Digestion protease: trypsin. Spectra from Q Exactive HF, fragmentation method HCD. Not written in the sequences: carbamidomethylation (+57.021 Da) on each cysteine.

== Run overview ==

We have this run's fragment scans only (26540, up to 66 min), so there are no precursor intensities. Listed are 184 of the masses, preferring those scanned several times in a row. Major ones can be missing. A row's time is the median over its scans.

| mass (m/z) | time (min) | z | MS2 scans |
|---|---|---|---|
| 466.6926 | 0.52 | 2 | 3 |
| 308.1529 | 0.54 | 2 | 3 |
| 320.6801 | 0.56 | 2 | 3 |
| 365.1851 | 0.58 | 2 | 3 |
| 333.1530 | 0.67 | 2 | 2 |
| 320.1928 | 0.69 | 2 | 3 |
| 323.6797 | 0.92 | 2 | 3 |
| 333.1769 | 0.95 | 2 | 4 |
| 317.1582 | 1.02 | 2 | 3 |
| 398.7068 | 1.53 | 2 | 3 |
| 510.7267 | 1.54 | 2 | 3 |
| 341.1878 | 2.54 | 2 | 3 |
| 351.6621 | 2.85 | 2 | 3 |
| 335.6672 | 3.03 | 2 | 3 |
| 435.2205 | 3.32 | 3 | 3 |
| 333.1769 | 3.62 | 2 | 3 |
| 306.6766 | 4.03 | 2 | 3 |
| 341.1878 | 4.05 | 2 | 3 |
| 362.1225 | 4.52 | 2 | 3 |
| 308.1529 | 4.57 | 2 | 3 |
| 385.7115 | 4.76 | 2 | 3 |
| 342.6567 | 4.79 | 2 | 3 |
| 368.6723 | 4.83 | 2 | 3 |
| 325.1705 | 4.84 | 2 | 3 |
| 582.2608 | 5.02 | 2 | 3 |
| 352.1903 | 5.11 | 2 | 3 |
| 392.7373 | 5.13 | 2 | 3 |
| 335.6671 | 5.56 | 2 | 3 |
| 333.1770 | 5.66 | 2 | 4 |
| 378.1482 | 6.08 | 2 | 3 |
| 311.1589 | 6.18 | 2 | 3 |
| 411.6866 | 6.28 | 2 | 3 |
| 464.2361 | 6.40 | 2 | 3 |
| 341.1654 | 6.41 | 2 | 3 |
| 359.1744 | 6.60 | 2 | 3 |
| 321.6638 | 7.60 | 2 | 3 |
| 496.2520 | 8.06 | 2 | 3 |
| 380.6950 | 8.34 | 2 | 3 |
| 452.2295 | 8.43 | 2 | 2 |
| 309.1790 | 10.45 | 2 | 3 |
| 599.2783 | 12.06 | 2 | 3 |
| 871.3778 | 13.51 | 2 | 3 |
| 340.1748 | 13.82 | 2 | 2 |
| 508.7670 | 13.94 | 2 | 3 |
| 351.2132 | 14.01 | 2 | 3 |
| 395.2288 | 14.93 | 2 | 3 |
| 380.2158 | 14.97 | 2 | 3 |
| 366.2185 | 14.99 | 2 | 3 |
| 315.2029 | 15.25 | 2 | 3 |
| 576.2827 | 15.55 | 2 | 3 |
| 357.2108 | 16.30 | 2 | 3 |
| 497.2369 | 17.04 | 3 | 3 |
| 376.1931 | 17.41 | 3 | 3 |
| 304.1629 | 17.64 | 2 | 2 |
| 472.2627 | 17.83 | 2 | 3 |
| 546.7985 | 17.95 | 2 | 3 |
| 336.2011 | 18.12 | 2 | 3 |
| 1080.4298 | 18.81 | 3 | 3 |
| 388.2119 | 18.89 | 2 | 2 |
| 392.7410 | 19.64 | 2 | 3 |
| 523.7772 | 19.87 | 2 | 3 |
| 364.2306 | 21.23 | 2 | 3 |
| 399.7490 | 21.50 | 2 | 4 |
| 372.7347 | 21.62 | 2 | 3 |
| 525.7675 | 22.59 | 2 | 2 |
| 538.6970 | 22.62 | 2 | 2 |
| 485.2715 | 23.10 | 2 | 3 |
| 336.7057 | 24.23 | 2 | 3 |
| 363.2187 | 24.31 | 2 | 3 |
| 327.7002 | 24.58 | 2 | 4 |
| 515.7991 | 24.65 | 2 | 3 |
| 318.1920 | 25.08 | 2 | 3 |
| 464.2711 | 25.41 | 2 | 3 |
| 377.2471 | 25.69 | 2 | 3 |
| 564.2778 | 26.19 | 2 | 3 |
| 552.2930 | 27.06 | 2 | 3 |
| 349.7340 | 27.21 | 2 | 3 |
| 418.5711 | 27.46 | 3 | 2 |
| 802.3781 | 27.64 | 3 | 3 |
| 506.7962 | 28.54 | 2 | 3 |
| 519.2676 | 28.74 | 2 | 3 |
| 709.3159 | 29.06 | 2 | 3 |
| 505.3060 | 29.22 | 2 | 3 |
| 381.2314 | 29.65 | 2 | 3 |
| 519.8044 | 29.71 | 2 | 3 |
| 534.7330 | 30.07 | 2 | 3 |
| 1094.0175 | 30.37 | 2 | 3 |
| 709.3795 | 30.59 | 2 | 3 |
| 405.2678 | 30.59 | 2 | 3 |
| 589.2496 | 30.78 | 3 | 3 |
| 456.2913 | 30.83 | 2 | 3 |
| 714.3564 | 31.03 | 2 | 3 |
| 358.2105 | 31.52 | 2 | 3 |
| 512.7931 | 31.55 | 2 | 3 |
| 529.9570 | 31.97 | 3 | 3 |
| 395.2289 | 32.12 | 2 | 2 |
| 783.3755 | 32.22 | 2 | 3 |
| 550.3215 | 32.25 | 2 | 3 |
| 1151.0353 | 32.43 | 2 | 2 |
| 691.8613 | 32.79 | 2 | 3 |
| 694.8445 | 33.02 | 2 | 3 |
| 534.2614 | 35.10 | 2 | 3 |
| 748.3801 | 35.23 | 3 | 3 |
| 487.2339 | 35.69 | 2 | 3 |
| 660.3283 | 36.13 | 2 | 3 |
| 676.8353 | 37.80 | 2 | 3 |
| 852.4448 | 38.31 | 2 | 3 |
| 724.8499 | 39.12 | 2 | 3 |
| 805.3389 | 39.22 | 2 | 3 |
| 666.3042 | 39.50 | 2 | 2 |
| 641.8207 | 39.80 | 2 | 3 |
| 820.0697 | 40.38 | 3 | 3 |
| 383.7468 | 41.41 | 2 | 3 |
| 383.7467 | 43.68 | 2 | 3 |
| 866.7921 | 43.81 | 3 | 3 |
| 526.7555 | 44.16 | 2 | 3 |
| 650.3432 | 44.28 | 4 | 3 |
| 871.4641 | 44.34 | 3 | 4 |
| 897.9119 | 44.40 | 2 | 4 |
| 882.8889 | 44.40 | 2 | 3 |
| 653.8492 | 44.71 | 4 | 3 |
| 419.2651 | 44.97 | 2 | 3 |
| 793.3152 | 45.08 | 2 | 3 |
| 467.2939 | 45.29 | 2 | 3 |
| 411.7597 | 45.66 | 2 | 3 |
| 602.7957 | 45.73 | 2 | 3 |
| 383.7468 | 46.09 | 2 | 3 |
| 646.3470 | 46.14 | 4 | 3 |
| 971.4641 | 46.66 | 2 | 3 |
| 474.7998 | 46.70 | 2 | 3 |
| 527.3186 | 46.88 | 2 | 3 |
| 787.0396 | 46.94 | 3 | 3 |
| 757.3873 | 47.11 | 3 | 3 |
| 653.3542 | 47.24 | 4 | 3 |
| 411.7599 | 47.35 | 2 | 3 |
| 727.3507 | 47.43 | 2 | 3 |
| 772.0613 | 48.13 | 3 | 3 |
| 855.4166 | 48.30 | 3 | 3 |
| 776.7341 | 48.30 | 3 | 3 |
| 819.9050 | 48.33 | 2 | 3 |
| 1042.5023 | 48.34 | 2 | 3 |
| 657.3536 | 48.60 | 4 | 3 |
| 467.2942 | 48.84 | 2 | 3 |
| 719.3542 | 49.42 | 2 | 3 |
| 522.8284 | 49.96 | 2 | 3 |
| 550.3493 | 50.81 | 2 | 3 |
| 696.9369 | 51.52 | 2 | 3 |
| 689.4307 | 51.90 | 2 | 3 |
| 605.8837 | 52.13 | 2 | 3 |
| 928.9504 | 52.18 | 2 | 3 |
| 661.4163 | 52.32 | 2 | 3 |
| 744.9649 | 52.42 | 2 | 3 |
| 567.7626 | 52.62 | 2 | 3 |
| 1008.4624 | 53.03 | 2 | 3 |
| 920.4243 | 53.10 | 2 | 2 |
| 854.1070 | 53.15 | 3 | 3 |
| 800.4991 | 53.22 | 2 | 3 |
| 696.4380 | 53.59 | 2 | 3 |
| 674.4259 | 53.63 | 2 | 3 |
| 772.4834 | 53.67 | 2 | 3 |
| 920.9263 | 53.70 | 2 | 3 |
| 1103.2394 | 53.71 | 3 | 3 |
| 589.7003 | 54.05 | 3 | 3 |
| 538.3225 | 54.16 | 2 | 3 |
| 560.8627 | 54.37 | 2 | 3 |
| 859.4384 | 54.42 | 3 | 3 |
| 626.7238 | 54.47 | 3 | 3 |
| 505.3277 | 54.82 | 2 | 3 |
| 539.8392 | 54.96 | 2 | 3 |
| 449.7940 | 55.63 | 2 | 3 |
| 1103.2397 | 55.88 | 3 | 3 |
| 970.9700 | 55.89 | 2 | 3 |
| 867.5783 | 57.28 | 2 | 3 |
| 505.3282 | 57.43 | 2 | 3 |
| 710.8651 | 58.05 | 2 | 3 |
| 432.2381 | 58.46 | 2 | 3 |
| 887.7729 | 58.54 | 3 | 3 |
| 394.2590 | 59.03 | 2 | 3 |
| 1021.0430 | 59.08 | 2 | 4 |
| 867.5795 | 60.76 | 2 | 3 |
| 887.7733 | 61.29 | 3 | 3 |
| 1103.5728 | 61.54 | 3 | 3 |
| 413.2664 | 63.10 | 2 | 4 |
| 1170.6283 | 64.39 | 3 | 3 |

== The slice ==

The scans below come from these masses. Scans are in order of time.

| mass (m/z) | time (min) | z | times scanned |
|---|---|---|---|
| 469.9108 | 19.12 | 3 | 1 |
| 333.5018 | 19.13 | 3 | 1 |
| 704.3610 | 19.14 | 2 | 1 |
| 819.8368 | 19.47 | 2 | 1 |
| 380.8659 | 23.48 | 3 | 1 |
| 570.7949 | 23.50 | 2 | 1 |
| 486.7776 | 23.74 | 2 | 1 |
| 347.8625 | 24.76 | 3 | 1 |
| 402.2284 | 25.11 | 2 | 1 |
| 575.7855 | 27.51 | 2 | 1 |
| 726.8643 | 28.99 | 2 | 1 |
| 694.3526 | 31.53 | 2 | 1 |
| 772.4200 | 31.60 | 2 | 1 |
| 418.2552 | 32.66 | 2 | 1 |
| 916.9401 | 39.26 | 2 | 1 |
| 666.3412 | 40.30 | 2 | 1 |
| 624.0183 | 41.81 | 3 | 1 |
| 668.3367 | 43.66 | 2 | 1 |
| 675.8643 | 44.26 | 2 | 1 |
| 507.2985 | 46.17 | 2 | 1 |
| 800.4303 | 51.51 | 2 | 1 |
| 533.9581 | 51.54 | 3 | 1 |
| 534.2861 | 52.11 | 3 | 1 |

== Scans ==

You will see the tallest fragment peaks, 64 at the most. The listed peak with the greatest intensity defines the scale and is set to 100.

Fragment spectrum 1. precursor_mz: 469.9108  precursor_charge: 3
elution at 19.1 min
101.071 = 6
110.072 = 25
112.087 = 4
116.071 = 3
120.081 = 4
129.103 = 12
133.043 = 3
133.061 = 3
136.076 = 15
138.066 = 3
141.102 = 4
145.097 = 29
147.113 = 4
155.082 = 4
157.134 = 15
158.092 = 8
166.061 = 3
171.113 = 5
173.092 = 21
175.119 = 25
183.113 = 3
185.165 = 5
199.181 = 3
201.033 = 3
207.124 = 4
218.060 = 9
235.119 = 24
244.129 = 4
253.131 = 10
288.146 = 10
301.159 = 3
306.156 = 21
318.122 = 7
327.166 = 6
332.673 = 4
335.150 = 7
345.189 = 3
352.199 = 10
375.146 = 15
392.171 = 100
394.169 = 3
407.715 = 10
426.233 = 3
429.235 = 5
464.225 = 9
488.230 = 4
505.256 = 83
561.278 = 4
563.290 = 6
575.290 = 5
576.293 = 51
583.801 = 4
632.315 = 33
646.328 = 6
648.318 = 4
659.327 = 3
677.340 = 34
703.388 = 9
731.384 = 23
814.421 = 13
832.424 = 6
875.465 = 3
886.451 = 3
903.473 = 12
Top candidate: APHPTAGVTAIGCR 99%
Annotated peaks:
mz,ion
175.119,y1
335.150,y2
392.171,y3
505.256,y4
253.131,y4^2+
576.293,y5
677.340,y6
306.156,b3
575.290,b6
632.315,b7
731.384,b8
832.424,b9
903.473,b10
158.092,y1-NH3
318.122,y2-NH3
375.146,y3-NH3
488.230,y4-NH3
659.327,y6-H2O
886.451,y9-H2O
814.421,b9-H2O
407.715,b9-H2O^2+
141.102,a2
703.388,a8
145.097,int(TA-CO)
155.082,int(TA-H2O)
171.113,int(IG)
173.092,int(TA)
207.124,int(PH-CO)
218.060,int(GC)
235.119,int(PH)
327.166,int(PTAG)
426.233,int(PTAGV)
561.278,int(PHPTAG)
110.072,H immonium
112.087,R-NH3 immonium
133.043,C(cam) immonium

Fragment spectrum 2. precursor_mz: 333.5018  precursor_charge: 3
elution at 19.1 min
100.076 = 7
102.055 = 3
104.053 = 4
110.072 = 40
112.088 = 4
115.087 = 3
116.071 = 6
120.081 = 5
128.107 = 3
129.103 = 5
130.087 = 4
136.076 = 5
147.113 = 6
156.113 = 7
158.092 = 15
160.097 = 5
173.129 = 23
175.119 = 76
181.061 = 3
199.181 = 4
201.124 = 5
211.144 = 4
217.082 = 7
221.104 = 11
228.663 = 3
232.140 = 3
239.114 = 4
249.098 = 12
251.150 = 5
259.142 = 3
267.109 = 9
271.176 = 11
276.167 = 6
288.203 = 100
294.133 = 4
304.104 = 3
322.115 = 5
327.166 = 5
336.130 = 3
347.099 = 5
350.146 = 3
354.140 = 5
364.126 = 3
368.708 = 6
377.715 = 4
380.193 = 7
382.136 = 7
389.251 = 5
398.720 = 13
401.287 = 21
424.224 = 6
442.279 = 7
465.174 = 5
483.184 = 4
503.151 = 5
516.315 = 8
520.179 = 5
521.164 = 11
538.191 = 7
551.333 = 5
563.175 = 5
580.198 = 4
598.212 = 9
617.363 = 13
Top candidate: DEHTDLLR 99%
Annotated peaks:
mz,ion
175.119,y1
288.203,y2
401.287,y3
516.315,y4
617.363,y5
377.715,y6^2+
382.136,b3
483.184,b4
598.212,b5
158.092,y1-NH3
271.176,y2-NH3
368.708,y6-H2O^2+
364.126,b3-H2O
465.174,b4-H2O
580.198,b5-H2O
217.082,a2
354.140,a3
221.104,int(HT-H2O)
239.114,int(HT)
249.098,int(EH-H2O)
267.109,int(EH)
102.055,E immonium
110.072,H immonium
112.088,R-NH3 immonium

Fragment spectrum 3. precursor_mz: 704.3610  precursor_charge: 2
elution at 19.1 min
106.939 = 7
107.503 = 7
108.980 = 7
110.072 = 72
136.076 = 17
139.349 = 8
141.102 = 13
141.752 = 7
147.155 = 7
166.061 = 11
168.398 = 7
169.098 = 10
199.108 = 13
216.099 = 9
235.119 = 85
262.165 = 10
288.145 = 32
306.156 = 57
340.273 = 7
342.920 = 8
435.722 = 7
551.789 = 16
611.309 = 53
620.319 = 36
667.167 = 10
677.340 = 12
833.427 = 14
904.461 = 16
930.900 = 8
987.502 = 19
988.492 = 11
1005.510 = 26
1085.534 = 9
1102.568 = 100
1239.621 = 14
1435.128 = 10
Top candidate: APHPTAGVTAIGCR 90%
Annotated peaks:
mz,ion
677.340,y6
833.427,y8
904.461,y9
1005.510,y10
1102.568,y11
551.789,y11^2+
1239.621,y12
620.319,y12^2+
169.098,b2
306.156,b3
987.502,y10-H2O
988.492,y10-NH3
1085.534,y11-NH3
611.309,y12-H2O^2+
288.145,b3-H2O
141.102,a2
199.108,int(PT)
235.119,int(PH)
110.072,H immonium

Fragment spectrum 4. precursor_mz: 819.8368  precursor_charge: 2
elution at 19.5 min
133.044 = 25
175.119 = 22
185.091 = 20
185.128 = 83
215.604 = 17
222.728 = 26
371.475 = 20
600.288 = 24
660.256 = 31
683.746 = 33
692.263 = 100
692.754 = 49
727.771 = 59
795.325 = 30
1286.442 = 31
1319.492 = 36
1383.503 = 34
Top candidate: IAAPSCDEM(+15.99)GNMNGR 55%; IAAPSCDEMGNM(+15.99)NGR 35%
The peaks do not settle the modification site.
Annotated peaks (first sequence):
mz,ion
175.119,y1
795.325,y7
1286.442,y11
1383.503,y12
692.263,y12^2+
727.771,y13^2+
185.128,b2
600.288,b6
660.256,y12-CH4SO^2+
683.746,y12-NH3^2+
185.091,int(PS)
133.044,C(cam) immonium

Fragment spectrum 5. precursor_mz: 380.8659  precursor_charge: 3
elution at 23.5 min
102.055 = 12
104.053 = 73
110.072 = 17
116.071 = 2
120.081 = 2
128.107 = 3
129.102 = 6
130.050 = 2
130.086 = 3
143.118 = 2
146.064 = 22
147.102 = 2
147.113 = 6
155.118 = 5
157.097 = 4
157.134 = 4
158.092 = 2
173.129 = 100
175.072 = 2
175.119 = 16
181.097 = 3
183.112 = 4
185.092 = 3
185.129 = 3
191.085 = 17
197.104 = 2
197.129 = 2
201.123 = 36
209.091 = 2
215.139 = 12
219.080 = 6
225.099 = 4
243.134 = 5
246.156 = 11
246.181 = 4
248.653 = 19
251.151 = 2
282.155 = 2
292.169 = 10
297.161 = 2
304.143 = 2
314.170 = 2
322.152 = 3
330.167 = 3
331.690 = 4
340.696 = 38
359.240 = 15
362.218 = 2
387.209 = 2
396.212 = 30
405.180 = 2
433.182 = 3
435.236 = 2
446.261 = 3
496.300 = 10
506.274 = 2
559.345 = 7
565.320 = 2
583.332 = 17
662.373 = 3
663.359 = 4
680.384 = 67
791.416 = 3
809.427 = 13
Top candidate: MSLEPSHLAR 99%
Annotated peaks:
mz,ion
175.119,y1
246.156,y2
359.240,y3
496.300,y4
248.653,y4^2+
583.332,y5
292.169,y5^2+
680.384,y6
340.696,y6^2+
809.427,y7
219.080,b2
158.092,y1-NH3
565.320,y5-H2O
662.373,y6-H2O
663.359,y6-NH3
331.690,y6-H2O^2+
791.416,y7-H2O
396.212,y7-H2O^2+
191.085,a2
157.097,int(PS-CO)
157.134,int(LA-CO)
173.129,int(SL-CO)
183.112,int(SL-H2O)
185.092,int(PS)
185.129,int(LA)
197.104,int(SH-CO)
201.123,int(SL)
215.139,int(LE-CO)
225.099,int(SH)
243.134,int(LE)
251.151,int(HL)
304.143,int(PSH-H2O)
322.152,int(PSH)
330.167,int(SLE)
435.236,int(PSHL)
506.274,int(PSHLA)
102.055,E immonium
104.053,M immonium
110.072,H immonium

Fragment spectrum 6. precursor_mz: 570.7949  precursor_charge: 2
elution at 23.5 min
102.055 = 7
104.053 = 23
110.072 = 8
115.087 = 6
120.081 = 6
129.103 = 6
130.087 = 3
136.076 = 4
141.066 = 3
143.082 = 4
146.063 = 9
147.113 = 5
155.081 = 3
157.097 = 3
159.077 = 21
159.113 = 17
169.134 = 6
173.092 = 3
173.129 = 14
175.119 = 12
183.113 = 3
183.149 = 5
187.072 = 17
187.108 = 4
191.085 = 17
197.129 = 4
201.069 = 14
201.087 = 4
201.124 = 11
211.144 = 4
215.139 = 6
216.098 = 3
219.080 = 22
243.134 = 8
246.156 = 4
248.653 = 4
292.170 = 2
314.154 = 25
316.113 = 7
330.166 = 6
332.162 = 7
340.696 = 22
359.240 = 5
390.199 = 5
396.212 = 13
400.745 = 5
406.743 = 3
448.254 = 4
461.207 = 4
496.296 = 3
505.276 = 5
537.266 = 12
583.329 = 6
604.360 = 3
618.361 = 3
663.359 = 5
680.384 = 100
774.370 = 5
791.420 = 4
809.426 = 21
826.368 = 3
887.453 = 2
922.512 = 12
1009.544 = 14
Same neutral mass as scan 5, at another charge and at about the same time. The peaks in common include scan 5's y2, y3, y4, y5, y5^2+, y6, y6^2+ and y7.
Top candidate: MSLEPSHLAR 99%
Annotated peaks:
mz,ion
175.119,y1
246.156,y2
359.240,y3
496.296,y4
583.329,y5
292.170,y5^2+
680.384,y6
340.696,y6^2+
809.426,y7
922.512,y8
1009.544,y9
505.276,y9^2+
219.080,b2
332.162,b3
461.207,b4
663.359,y6-NH3
791.420,y7-H2O
396.212,y7-H2O^2+
201.069,b2-H2O
314.154,b3-H2O
191.085,a2
173.129,int(SL-CO)
183.113,int(SL-H2O)
201.124,int(SL)
215.139,int(LE-CO)
243.134,int(LE)
330.166,int(SLE)
102.055,E immonium
104.053,M immonium
110.072,H immonium

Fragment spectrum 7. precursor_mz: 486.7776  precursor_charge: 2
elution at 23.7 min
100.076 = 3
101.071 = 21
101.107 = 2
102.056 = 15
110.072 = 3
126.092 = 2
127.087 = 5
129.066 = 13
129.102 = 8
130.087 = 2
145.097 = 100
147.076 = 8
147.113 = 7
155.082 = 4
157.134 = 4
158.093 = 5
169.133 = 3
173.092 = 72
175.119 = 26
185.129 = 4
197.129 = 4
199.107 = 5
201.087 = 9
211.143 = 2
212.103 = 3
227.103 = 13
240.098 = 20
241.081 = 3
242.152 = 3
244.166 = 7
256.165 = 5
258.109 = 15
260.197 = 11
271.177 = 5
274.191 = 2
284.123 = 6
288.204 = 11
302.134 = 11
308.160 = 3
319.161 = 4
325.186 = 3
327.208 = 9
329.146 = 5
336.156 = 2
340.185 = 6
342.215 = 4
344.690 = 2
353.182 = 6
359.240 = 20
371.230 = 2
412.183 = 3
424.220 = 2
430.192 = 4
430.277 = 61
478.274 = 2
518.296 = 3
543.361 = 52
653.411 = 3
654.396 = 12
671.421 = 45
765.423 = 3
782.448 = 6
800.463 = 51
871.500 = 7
Top candidate: TAEQIAALR 99%
Annotated peaks:
mz,ion
175.119,y1
288.204,y2
359.240,y3
430.277,y4
543.361,y5
671.421,y6
800.463,y7
871.500,y8
173.092,b2
302.134,b3
430.192,b4
158.093,y1-NH3
271.177,y2-NH3
342.215,y3-NH3
654.396,y6-NH3
782.448,y7-H2O
155.082,b2-H2O
284.123,b3-H2O
412.183,b4-H2O
145.097,a2
157.134,int(IA-CO)
185.129,int(IA)
201.087,int(AE)
240.098,int(EQ-H2O)
242.152,int(QI)
256.165,int(IAA)
258.109,int(EQ)
329.146,int(AEQ)
101.071,Q immonium
102.056,E immonium

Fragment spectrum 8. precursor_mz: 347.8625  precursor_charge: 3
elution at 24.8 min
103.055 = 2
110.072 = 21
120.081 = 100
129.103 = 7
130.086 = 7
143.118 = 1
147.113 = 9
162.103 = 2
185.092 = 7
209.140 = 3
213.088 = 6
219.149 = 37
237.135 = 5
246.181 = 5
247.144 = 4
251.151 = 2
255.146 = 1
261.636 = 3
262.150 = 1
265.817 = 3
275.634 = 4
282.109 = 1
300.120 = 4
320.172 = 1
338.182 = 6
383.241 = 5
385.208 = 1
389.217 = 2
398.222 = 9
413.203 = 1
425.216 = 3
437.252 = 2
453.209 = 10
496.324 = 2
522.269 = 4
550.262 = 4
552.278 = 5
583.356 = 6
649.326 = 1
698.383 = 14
Top candidate: FVPDSLHVK 99%
Annotated peaks:
mz,ion
147.113,y1
246.181,y2
383.241,y3
496.324,y4
583.356,y5
698.383,y6
398.222,y7^2+
265.817,y7^3+
247.144,b2
129.103,y1-H2O
130.086,y1-NH3
389.217,y7-H2O^2+
219.149,a2
185.092,int(PD-CO)
209.140,int(HV-CO)
213.088,int(PD)
237.135,int(HV)
251.151,int(LH)
282.109,int(PDS-H2O)
300.120,int(PDS)
320.172,int(SLH-H2O)
338.182,int(SLH)
413.203,int(PDSL)
437.252,int(SLHV)
453.209,int(DSLH)
550.262,int(PDSLH)
649.326,int(PDSLHV)
110.072,H immonium
120.081,F immonium

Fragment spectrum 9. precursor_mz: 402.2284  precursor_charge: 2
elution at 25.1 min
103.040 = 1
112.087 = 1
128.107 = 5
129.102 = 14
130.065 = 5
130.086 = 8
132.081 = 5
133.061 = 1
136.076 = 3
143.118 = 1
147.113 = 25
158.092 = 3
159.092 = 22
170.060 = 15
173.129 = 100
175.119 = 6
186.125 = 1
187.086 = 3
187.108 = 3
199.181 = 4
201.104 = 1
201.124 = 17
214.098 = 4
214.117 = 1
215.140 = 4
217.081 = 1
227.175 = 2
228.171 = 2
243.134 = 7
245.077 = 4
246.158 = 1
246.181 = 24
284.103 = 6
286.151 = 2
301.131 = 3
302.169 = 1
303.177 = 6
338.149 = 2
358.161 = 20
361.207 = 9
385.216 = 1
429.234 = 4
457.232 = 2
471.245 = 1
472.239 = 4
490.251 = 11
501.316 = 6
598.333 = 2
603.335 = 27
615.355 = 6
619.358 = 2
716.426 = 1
Top candidate: SLIEDVK 99%
Annotated peaks:
mz,ion
147.113,y1
246.181,y2
361.207,y3
490.251,y4
603.335,y5
302.169,y5^2+
716.426,y6
201.124,b2
129.102,y1-H2O
130.086,y1-NH3
228.171,y2-H2O
472.239,y4-H2O
173.129,a2
199.181,int(LI-CO)
215.140,int(IE-CO)
217.081,int(ED-CO)
227.175,int(LI)
243.134,int(IE)
245.077,int(ED)
358.161,int(IED)
457.232,int(IEDV)
471.245,int(LIED)

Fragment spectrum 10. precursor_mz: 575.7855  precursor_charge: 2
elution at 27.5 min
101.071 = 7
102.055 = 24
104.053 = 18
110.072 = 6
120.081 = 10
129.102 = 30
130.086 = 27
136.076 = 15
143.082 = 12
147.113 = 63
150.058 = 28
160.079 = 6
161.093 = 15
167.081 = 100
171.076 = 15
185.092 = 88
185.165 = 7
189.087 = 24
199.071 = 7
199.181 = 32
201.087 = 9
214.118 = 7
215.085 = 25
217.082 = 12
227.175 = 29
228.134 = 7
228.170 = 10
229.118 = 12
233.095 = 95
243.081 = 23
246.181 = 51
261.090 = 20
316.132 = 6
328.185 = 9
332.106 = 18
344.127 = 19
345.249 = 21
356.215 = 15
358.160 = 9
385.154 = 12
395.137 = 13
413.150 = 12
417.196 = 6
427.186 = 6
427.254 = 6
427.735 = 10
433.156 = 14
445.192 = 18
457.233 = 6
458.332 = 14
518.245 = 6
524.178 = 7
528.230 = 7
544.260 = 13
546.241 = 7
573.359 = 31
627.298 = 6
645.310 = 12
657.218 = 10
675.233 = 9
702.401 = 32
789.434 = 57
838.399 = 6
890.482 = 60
Top candidate: EMTSEDLVVK 99%
Annotated peaks:
mz,ion
147.113,y1
246.181,y2
345.249,y3
458.332,y4
573.359,y5
702.401,y6
789.434,y7
890.482,y8
261.090,b2
129.102,y1-H2O
130.086,y1-NH3
228.170,y2-H2O
243.081,b2-H2O
344.127,b3-H2O
675.233,b6-H2O
102.055,a1
233.095,a2
161.093,int(TS-CO)
171.076,int(TS-H2O)
189.087,int(TS)
199.071,int(SE-H2O)
217.082,int(SE)
229.118,int(DL)
328.185,int(DLV)
332.106,int(SED)
358.160,int(EDL)
427.254,int(DLVV)
433.156,int(TSED)
445.192,int(SEDL)
104.053,M immonium

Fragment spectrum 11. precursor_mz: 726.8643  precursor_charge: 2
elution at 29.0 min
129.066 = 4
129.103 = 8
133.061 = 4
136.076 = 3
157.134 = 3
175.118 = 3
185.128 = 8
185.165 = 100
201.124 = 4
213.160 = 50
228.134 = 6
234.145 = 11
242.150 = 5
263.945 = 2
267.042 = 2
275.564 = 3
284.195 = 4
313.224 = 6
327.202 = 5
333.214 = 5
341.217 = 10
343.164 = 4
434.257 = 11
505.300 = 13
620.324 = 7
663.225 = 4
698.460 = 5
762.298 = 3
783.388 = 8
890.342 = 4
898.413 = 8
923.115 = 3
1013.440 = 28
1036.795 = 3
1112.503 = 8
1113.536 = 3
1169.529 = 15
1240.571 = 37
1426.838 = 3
Top candidate: VIAGVDDYDATVSK 99%
Annotated peaks:
mz,ion
234.145,y2
333.214,y3
434.257,y4
505.300,y5
620.324,y6
783.388,y7
898.413,y8
1013.440,y9
1112.503,y10
1169.529,y11
1240.571,y12
213.160,b2
284.195,b3
341.217,b4
129.103,y1-H2O
185.165,a2
313.224,a4
129.066,int(AG)
157.134,int(IA-CO)
185.128,int(IA)
201.124,int(TV)
228.134,int(AGV)
242.150,int(IAG)
136.076,Y immonium

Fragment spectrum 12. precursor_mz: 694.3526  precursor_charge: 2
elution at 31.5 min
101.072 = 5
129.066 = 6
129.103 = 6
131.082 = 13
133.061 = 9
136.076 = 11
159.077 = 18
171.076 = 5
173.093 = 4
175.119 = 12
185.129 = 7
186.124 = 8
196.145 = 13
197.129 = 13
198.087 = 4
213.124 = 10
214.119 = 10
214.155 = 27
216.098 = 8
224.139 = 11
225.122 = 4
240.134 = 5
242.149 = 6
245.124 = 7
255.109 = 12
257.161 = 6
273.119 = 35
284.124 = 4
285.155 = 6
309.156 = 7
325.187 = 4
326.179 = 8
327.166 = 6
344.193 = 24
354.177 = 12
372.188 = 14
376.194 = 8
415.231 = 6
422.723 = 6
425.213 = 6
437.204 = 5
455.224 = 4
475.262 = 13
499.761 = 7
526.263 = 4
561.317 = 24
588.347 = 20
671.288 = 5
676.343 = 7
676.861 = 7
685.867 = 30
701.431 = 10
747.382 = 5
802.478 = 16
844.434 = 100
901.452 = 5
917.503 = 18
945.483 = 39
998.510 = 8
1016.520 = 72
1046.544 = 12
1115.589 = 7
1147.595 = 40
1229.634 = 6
Top candidate: SAGGVATPADAALMR 99%
Annotated peaks:
mz,ion
175.119,y1
561.317,y5
676.343,y6
747.382,y7
844.434,y8
422.723,y8^2+
945.483,y9
1016.520,y10
1115.589,y11
1229.634,y13
159.077,b2
216.098,b3
273.119,b4
372.188,b5
998.510,y10-H2O
499.761,y10-H2O^2+
198.087,b3-H2O
255.109,b4-H2O
354.177,b5-H2O
425.213,b6-H2O
526.263,b7-H2O
131.082,a2
245.124,a4
344.193,a5
101.072,int(AG-CO)
129.066,int(AG)
173.093,int(AT)
185.129,int(AL)
214.119,int(GGV)
284.124,int(PAD)
285.155,int(AGGV)

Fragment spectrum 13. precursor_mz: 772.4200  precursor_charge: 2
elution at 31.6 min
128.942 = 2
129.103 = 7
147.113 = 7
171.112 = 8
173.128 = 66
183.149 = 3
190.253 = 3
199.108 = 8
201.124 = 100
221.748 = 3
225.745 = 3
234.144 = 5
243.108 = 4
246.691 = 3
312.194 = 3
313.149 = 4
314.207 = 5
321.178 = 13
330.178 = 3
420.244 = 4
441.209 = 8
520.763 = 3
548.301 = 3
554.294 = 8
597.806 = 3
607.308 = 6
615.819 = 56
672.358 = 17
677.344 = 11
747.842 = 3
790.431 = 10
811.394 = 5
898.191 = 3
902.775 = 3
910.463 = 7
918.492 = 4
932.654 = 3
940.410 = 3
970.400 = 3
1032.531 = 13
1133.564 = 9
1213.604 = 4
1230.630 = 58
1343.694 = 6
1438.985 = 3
Top candidate: TVLPTNQIEQVSSK 99%
Annotated peaks:
mz,ion
147.113,y1
234.144,y2
321.178,y3
420.244,y4
548.301,y5
677.344,y6
790.431,y7
918.492,y8
1032.531,y9
1133.564,y10
1230.630,y11
615.819,y11^2+
1343.694,y12
672.358,y12^2+
201.124,b2
314.207,b3
129.103,y1-H2O
1213.604,y11-NH3
607.308,y11-NH3^2+
173.128,a2
171.112,int(PT-CO)
199.108,int(PT)
243.108,int(NQ)
312.194,int(LPT)
313.149,int(PTN)
441.209,int(PTNQ)
554.294,int(PTNQI)

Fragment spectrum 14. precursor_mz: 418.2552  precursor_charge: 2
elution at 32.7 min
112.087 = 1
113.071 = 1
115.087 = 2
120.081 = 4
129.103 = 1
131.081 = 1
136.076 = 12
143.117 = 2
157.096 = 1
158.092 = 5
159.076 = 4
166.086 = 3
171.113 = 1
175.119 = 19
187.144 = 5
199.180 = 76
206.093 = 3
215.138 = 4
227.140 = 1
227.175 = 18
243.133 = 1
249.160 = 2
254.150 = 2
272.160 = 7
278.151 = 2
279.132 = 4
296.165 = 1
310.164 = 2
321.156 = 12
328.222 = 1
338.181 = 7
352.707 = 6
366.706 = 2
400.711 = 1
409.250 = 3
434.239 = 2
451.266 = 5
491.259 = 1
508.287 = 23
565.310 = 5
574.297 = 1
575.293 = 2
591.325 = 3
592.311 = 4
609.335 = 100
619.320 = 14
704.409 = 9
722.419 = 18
Top candidate: LLTGLYR 99%
Annotated peaks:
mz,ion
175.119,y1
338.181,y2
451.266,y3
508.287,y4
609.335,y5
722.419,y6
227.175,b2
328.222,b3
158.092,y1-NH3
321.156,y2-NH3
434.239,y3-NH3
491.259,y4-NH3
591.325,y5-H2O
592.311,y5-NH3
296.165,y5-H2O^2+
704.409,y6-H2O
352.707,y6-H2O^2+
199.180,a2
409.250,p-H2O^2+
131.081,int(TG-CO)
143.117,int(GL-CO)
159.076,int(TG)
171.113,int(GL)
187.144,int(LT-CO)
215.138,int(LT)
254.150,int(LTG-H2O)
272.160,int(LTG)
112.087,R-NH3 immonium
136.076,Y immonium

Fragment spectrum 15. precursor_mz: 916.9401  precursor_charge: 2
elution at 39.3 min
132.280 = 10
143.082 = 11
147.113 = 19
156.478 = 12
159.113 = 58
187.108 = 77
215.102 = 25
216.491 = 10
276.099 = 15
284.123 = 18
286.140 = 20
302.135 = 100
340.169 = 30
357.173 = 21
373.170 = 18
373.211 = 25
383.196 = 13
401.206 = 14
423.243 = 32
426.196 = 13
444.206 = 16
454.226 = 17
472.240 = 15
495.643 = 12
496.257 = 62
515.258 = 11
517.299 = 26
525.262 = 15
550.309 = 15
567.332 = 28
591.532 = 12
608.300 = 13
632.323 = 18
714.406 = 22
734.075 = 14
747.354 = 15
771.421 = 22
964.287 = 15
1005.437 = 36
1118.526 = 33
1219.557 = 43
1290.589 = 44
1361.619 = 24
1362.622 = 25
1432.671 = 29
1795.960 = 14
Top candidate: SVDVAAATLEEDDQELK 99%
Annotated peaks:
mz,ion
147.113,y1
517.299,y4
632.323,y5
747.354,y6
1005.437,y8
1118.526,y9
1219.557,y10
1290.589,y11
1361.619,y12
1432.671,y13
187.108,b2
302.135,b3
401.206,b4
472.240,b5
284.123,b3-H2O
383.196,b4-H2O
454.226,b5-H2O
525.262,b6-H2O
159.113,a2
373.211,a4
143.082,int(AA)
215.102,int(VD)
286.140,int(DVA)
1362.622,y12 13C

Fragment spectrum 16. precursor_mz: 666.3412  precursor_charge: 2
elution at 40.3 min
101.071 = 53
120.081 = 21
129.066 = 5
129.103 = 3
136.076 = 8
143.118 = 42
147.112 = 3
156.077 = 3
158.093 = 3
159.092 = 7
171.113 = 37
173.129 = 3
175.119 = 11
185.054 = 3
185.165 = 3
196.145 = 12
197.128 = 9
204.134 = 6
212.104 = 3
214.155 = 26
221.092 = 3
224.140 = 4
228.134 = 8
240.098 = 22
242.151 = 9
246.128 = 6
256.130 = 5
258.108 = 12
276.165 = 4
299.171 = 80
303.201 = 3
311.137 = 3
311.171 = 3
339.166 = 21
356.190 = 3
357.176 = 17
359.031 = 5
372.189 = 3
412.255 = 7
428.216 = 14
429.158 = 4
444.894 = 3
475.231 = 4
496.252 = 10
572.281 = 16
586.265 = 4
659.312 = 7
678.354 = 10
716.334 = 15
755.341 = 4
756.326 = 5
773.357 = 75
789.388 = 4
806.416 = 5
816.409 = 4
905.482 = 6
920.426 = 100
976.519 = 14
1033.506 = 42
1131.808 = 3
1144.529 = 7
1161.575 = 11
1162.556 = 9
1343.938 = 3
Top candidate: AVQIFGGYGYTR 99%
Annotated peaks:
mz,ion
175.119,y1
276.165,y2
496.252,y4
659.312,y5
716.334,y6
773.357,y7
920.426,y8
1033.506,y9
1161.575,y10
171.113,b2
299.171,b3
412.255,b4
158.093,y1-NH3
755.341,y7-H2O
756.326,y7-NH3
1144.529,y10-NH3
572.281,y10-H2O^2+
143.118,a2
214.155,int(QI-CO)
221.092,int(GY)
228.134,int(VQ)
242.151,int(QI)
101.071,Q immonium
120.081,F immonium
136.076,Y immonium

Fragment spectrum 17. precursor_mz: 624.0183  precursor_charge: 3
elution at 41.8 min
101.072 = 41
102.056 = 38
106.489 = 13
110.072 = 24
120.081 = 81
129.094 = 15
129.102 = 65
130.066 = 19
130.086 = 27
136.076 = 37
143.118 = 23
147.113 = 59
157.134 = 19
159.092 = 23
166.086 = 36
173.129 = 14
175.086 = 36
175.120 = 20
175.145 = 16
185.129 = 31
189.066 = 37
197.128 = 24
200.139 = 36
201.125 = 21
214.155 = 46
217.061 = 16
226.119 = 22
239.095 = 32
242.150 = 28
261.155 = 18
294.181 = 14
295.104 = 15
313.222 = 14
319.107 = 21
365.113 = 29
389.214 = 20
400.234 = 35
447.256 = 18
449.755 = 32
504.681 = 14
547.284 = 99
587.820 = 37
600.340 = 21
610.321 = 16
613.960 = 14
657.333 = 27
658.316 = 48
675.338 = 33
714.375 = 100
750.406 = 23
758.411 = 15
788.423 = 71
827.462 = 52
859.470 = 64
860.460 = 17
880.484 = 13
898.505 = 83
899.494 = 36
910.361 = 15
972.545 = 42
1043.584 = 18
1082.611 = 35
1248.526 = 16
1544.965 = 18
Top candidate: GK(+14.02)ISAENIALALQGTGANK 85%
Annotated peaks:
mz,ion
147.113,y1
261.155,y2
389.214,y4
547.284,y6
675.338,y7
788.423,y8
859.470,y9
972.545,y10
1043.584,y11
200.139,b2
313.222,b3
600.340,b6
714.375,b7
827.462,b8
898.505,b9
449.755,b9^2+
1082.611,b11
129.102,y1-H2O
130.086,y1-NH3
657.333,y7-H2O
658.316,y7-NH3
880.484,b9-H2O
157.134,int(IA-CO)
173.129,int(IS-CO)
185.129,int(IA)
201.125,int(IS)
214.155,int(LQ-CO)
242.150,int(LQ)
101.072,Q immonium
102.056,E immonium

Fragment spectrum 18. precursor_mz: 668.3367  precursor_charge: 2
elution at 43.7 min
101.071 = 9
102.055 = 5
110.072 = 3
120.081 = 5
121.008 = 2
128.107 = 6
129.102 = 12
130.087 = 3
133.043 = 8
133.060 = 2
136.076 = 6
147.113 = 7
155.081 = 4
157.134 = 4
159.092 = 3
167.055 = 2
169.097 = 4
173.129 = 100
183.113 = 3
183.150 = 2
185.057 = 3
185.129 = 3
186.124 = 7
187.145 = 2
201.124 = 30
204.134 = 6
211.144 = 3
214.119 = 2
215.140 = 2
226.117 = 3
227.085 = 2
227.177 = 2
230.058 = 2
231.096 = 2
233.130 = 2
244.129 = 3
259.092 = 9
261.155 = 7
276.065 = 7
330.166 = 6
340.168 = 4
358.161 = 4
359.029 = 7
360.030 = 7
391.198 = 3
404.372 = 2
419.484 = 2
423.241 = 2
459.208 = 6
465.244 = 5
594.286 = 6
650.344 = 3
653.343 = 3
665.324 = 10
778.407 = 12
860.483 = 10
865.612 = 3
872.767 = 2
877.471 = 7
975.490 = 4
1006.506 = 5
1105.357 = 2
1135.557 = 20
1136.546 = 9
Top candidate: TVEEVLAEGFNK 90%
Annotated peaks:
mz,ion
147.113,y1
261.155,y2
465.244,y4
594.286,y5
665.324,y6
778.407,y7
877.471,y8
1006.506,y9
1135.557,y10
201.124,b2
330.166,b3
459.208,b4
129.102,y1-H2O
130.087,y1-NH3
244.129,y2-NH3
391.198,y3-NH3
183.113,b2-H2O
653.343,b6-H2O
173.129,a2
157.134,int(LA-CO)
185.129,int(LA)
231.096,int(EE-CO)
259.092,int(EE)
358.161,int(VEE)
102.055,E immonium
120.081,F immonium

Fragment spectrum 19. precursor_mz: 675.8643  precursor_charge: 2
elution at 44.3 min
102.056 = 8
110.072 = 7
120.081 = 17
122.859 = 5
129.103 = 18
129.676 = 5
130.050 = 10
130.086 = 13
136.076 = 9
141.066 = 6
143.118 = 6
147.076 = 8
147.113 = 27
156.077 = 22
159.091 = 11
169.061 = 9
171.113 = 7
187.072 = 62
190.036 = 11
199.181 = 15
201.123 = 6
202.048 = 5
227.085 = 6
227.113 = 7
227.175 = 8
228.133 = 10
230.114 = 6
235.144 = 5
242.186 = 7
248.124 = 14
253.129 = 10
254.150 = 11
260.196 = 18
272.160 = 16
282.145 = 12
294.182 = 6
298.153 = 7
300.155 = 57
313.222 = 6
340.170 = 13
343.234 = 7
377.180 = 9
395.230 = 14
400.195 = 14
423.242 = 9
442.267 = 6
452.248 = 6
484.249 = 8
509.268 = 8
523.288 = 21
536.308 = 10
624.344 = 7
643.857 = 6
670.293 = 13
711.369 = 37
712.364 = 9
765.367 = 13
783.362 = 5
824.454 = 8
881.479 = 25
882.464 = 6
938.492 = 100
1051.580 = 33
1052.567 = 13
Top candidate: EGILGGISTGATFK 99%
Annotated peaks:
mz,ion
147.113,y1
294.182,y2
395.230,y3
523.288,y5
711.369,y7
824.454,y8
881.479,y9
938.492,y10
1051.580,y11
187.072,b2
300.155,b3
129.103,y1-H2O
130.086,y1-NH3
169.061,b2-H2O
282.145,b3-H2O
452.248,b5-H2O
509.268,b6-H2O
102.056,a1
272.160,a3
143.118,int(GI-CO)
171.113,int(GI)
199.181,int(IL-CO)
201.123,int(IS)
227.175,int(IL)
228.133,int(LGG)
230.114,int(TGA)
377.180,int(GATF)
120.081,F immonium

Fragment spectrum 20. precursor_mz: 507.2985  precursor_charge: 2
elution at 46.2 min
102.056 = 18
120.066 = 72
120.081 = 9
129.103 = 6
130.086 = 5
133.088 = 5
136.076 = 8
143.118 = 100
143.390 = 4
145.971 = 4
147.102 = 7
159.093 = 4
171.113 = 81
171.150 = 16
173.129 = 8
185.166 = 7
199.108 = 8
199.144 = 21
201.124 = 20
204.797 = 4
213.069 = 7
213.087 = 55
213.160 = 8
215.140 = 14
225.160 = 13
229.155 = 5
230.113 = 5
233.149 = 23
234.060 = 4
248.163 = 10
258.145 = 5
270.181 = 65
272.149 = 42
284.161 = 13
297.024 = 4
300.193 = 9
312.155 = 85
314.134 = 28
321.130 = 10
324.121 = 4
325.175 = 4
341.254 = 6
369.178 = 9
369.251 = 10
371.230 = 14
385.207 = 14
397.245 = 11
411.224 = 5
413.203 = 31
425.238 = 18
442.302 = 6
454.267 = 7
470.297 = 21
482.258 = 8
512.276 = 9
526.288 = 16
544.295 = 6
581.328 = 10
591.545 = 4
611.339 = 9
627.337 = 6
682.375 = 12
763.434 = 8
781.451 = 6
Top candidate: GIVVTPDVLT 99%
Annotated peaks:
mz,ion
120.066,y1
233.149,y2
544.295,y5
171.113,b2
270.181,b3
369.251,b4
470.297,b5
682.375,b7
781.451,b8
102.056,y1-H2O
215.140,y2-H2O
526.288,y5-H2O
627.337,y6-H2O
763.434,b8-H2O
143.118,a2
341.254,a4
442.302,a5
171.150,int(VV-CO)
173.129,int(VT-CO)
185.166,int(IV-CO)
199.108,int(TP)
199.144,int(VV)
201.124,int(VT)
213.087,int(PD)
213.160,int(IV)
300.193,int(VVT)
312.155,int(PDV)
314.134,int(TPD)
397.245,int(VVTP)
413.203,int(VTPD)
425.238,int(PDVL)

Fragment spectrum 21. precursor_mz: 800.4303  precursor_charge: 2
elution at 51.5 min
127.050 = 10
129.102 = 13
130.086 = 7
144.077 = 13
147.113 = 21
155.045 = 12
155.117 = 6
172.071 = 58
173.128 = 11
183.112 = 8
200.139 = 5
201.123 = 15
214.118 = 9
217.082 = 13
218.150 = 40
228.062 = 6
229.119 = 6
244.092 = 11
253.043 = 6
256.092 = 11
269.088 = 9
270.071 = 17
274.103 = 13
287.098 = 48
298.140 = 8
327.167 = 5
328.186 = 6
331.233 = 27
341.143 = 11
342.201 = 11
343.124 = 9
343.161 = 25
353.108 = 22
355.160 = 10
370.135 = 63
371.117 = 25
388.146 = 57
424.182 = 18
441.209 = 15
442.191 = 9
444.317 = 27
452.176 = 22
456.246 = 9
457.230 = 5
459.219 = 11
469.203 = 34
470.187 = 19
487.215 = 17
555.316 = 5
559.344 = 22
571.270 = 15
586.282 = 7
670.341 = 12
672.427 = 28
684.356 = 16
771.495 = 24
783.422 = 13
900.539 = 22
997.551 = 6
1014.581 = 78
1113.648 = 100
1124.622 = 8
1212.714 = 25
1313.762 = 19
Top candidate: NGDTVVNEVLDIIAK 99%
Annotated peaks:
mz,ion
147.113,y1
218.150,y2
331.233,y3
444.317,y4
559.344,y5
672.427,y6
771.495,y7
900.539,y8
1014.581,y9
1113.648,y10
1212.714,y11
1313.762,y12
172.071,b2
287.098,b3
388.146,b4
487.215,b5
586.282,b6
129.102,y1-H2O
130.086,y1-NH3
200.139,y2-H2O
201.123,y2-NH3
997.551,y9-NH3
155.045,b2-NH3
269.088,b3-H2O
270.071,b3-NH3
370.135,b4-H2O
371.117,b4-NH3
469.203,b5-H2O
470.187,b5-NH3
144.077,a2
459.219,a5
214.118,int(VN)
217.082,int(DT)
229.119,int(EV)
244.092,int(NE)
256.092,int(GDT-H2O)
274.103,int(GDT)
328.186,int(VLD)
342.201,int(EVL)
343.161,int(VNE)
456.246,int(NEVL)
457.230,int(EVLD)

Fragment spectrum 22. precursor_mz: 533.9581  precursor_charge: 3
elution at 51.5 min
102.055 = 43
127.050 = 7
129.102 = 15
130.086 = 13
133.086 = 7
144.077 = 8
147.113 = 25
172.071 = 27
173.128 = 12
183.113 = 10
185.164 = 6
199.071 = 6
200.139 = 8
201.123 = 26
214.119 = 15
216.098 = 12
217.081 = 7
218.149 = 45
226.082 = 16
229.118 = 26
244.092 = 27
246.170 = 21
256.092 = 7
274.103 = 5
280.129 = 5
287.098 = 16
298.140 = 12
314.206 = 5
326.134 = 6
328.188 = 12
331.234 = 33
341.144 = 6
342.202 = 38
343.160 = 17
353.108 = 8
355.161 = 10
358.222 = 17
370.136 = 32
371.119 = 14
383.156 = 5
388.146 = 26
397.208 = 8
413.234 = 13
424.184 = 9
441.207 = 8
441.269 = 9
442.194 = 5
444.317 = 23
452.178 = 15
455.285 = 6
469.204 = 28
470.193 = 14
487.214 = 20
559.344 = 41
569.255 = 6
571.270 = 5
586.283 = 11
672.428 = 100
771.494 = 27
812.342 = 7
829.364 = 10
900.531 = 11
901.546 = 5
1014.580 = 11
Same neutral mass as scan 21, at another charge and at about the same time. The peaks in common include scan 21's y2, y3, y4, y5, y6, y7, y8 and y9.
Top candidate: NGDTVVNEVLDIIAK 99%
Annotated peaks:
mz,ion
147.113,y1
218.149,y2
331.234,y3
444.317,y4
559.344,y5
672.428,y6
771.494,y7
900.531,y8
1014.580,y9
172.071,b2
287.098,b3
388.146,b4
487.214,b5
586.283,b6
829.364,b8
129.102,y1-H2O
130.086,y1-NH3
200.139,y2-H2O
201.123,y2-NH3
314.206,y3-NH3
370.136,b4-H2O
371.119,b4-NH3
469.204,b5-H2O
569.255,b6-NH3
812.342,b8-NH3
144.077,a2
199.071,int(DT-H2O)
214.119,int(VN)
216.098,int(NE-CO)
217.081,int(DT)
226.082,int(NE-H2O)
229.118,int(EV)
244.092,int(NE)
256.092,int(GDT-H2O)
274.103,int(GDT)
328.188,int(VLD)
342.202,int(EVL)
343.160,int(VNE)
441.269,int(VLDI)
455.285,int(LDII)
102.055,E immonium

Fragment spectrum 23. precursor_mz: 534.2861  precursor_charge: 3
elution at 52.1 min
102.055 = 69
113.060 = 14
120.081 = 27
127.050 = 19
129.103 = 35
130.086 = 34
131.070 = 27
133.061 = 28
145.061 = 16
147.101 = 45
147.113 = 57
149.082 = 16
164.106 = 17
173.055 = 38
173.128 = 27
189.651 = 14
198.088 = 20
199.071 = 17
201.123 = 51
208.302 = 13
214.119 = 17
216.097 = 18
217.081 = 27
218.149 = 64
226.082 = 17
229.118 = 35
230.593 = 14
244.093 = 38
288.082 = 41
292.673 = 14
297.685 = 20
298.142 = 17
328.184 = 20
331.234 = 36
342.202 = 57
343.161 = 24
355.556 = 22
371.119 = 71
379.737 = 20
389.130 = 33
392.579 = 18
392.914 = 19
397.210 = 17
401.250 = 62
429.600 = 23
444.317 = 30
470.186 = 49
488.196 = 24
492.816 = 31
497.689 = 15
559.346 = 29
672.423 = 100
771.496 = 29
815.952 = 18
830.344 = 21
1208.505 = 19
Against scan 22, the neutral mass is about 0.98 Da heavier. The peaks in common include scan 22's y1, y2, y3, y4, y5, y6 and y7. Shifted by that mass: that scan's b2 to 173.055, b3 to 288.082, b4 to 389.130, b5 to 488.196, b8 to 830.344.
Top candidate: N(+0.98)GDTVVNEVLDIIAK 98%
Annotated peaks:
mz,ion
147.113,y1
218.149,y2
331.234,y3
444.317,y4
559.346,y5
672.423,y6
771.496,y7
173.055,b2
288.082,b3
389.130,b4
488.196,b5
830.344,b8
129.103,y1-H2O
130.086,y1-NH3
201.123,y2-NH3
371.119,b4-H2O
470.186,b5-H2O
145.061,a2
199.071,int(DT-H2O)
214.119,int(VN)
216.097,int(NE-CO)
217.081,int(DT)
226.082,int(NE-H2O)
229.118,int(EV)
244.093,int(NE)
328.184,int(VLD)
342.202,int(EVL)
343.161,int(VNE)
102.055,E immonium

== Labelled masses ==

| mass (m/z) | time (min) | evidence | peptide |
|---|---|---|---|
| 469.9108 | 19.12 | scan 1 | APHPTAGVTAIGCR |
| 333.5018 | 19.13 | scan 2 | DEHTDLLR |
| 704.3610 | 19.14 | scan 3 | APHPTAGVTAIGCR |
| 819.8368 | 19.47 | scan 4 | IAAPSCDEM(+15.99)GNMNGR (site uncertain) |
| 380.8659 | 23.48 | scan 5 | MSLEPSHLAR |
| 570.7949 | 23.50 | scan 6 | MSLEPSHLAR |
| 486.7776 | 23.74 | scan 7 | TAEQIAALR |
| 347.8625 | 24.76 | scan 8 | FVPDSLHVK |
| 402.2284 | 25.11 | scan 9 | SLIEDVK |
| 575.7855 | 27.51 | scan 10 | EMTSEDLVVK |
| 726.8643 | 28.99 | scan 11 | VIAGVDDYDATVSK |
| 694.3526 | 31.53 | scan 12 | SAGGVATPADAALMR |
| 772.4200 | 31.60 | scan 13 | TVLPTNQIEQVSSK |
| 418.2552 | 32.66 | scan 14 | LLTGLYR |
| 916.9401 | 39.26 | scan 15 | SVDVAAATLEEDDQELK |
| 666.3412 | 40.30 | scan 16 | AVQIFGGYGYTR |
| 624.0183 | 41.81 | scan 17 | GK(+14.02)ISAENIALALQGTGANK |
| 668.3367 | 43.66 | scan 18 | TVEEVLAEGFNK |
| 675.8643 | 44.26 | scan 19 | EGILGGISTGATFK |
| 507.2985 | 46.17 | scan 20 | GIVVTPDVLT |
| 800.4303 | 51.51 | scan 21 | NGDTVVNEVLDIIAK |
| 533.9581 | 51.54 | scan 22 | NGDTVVNEVLDIIAK |
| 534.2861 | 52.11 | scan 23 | N(+0.98)GDTVVNEVLDIIAK |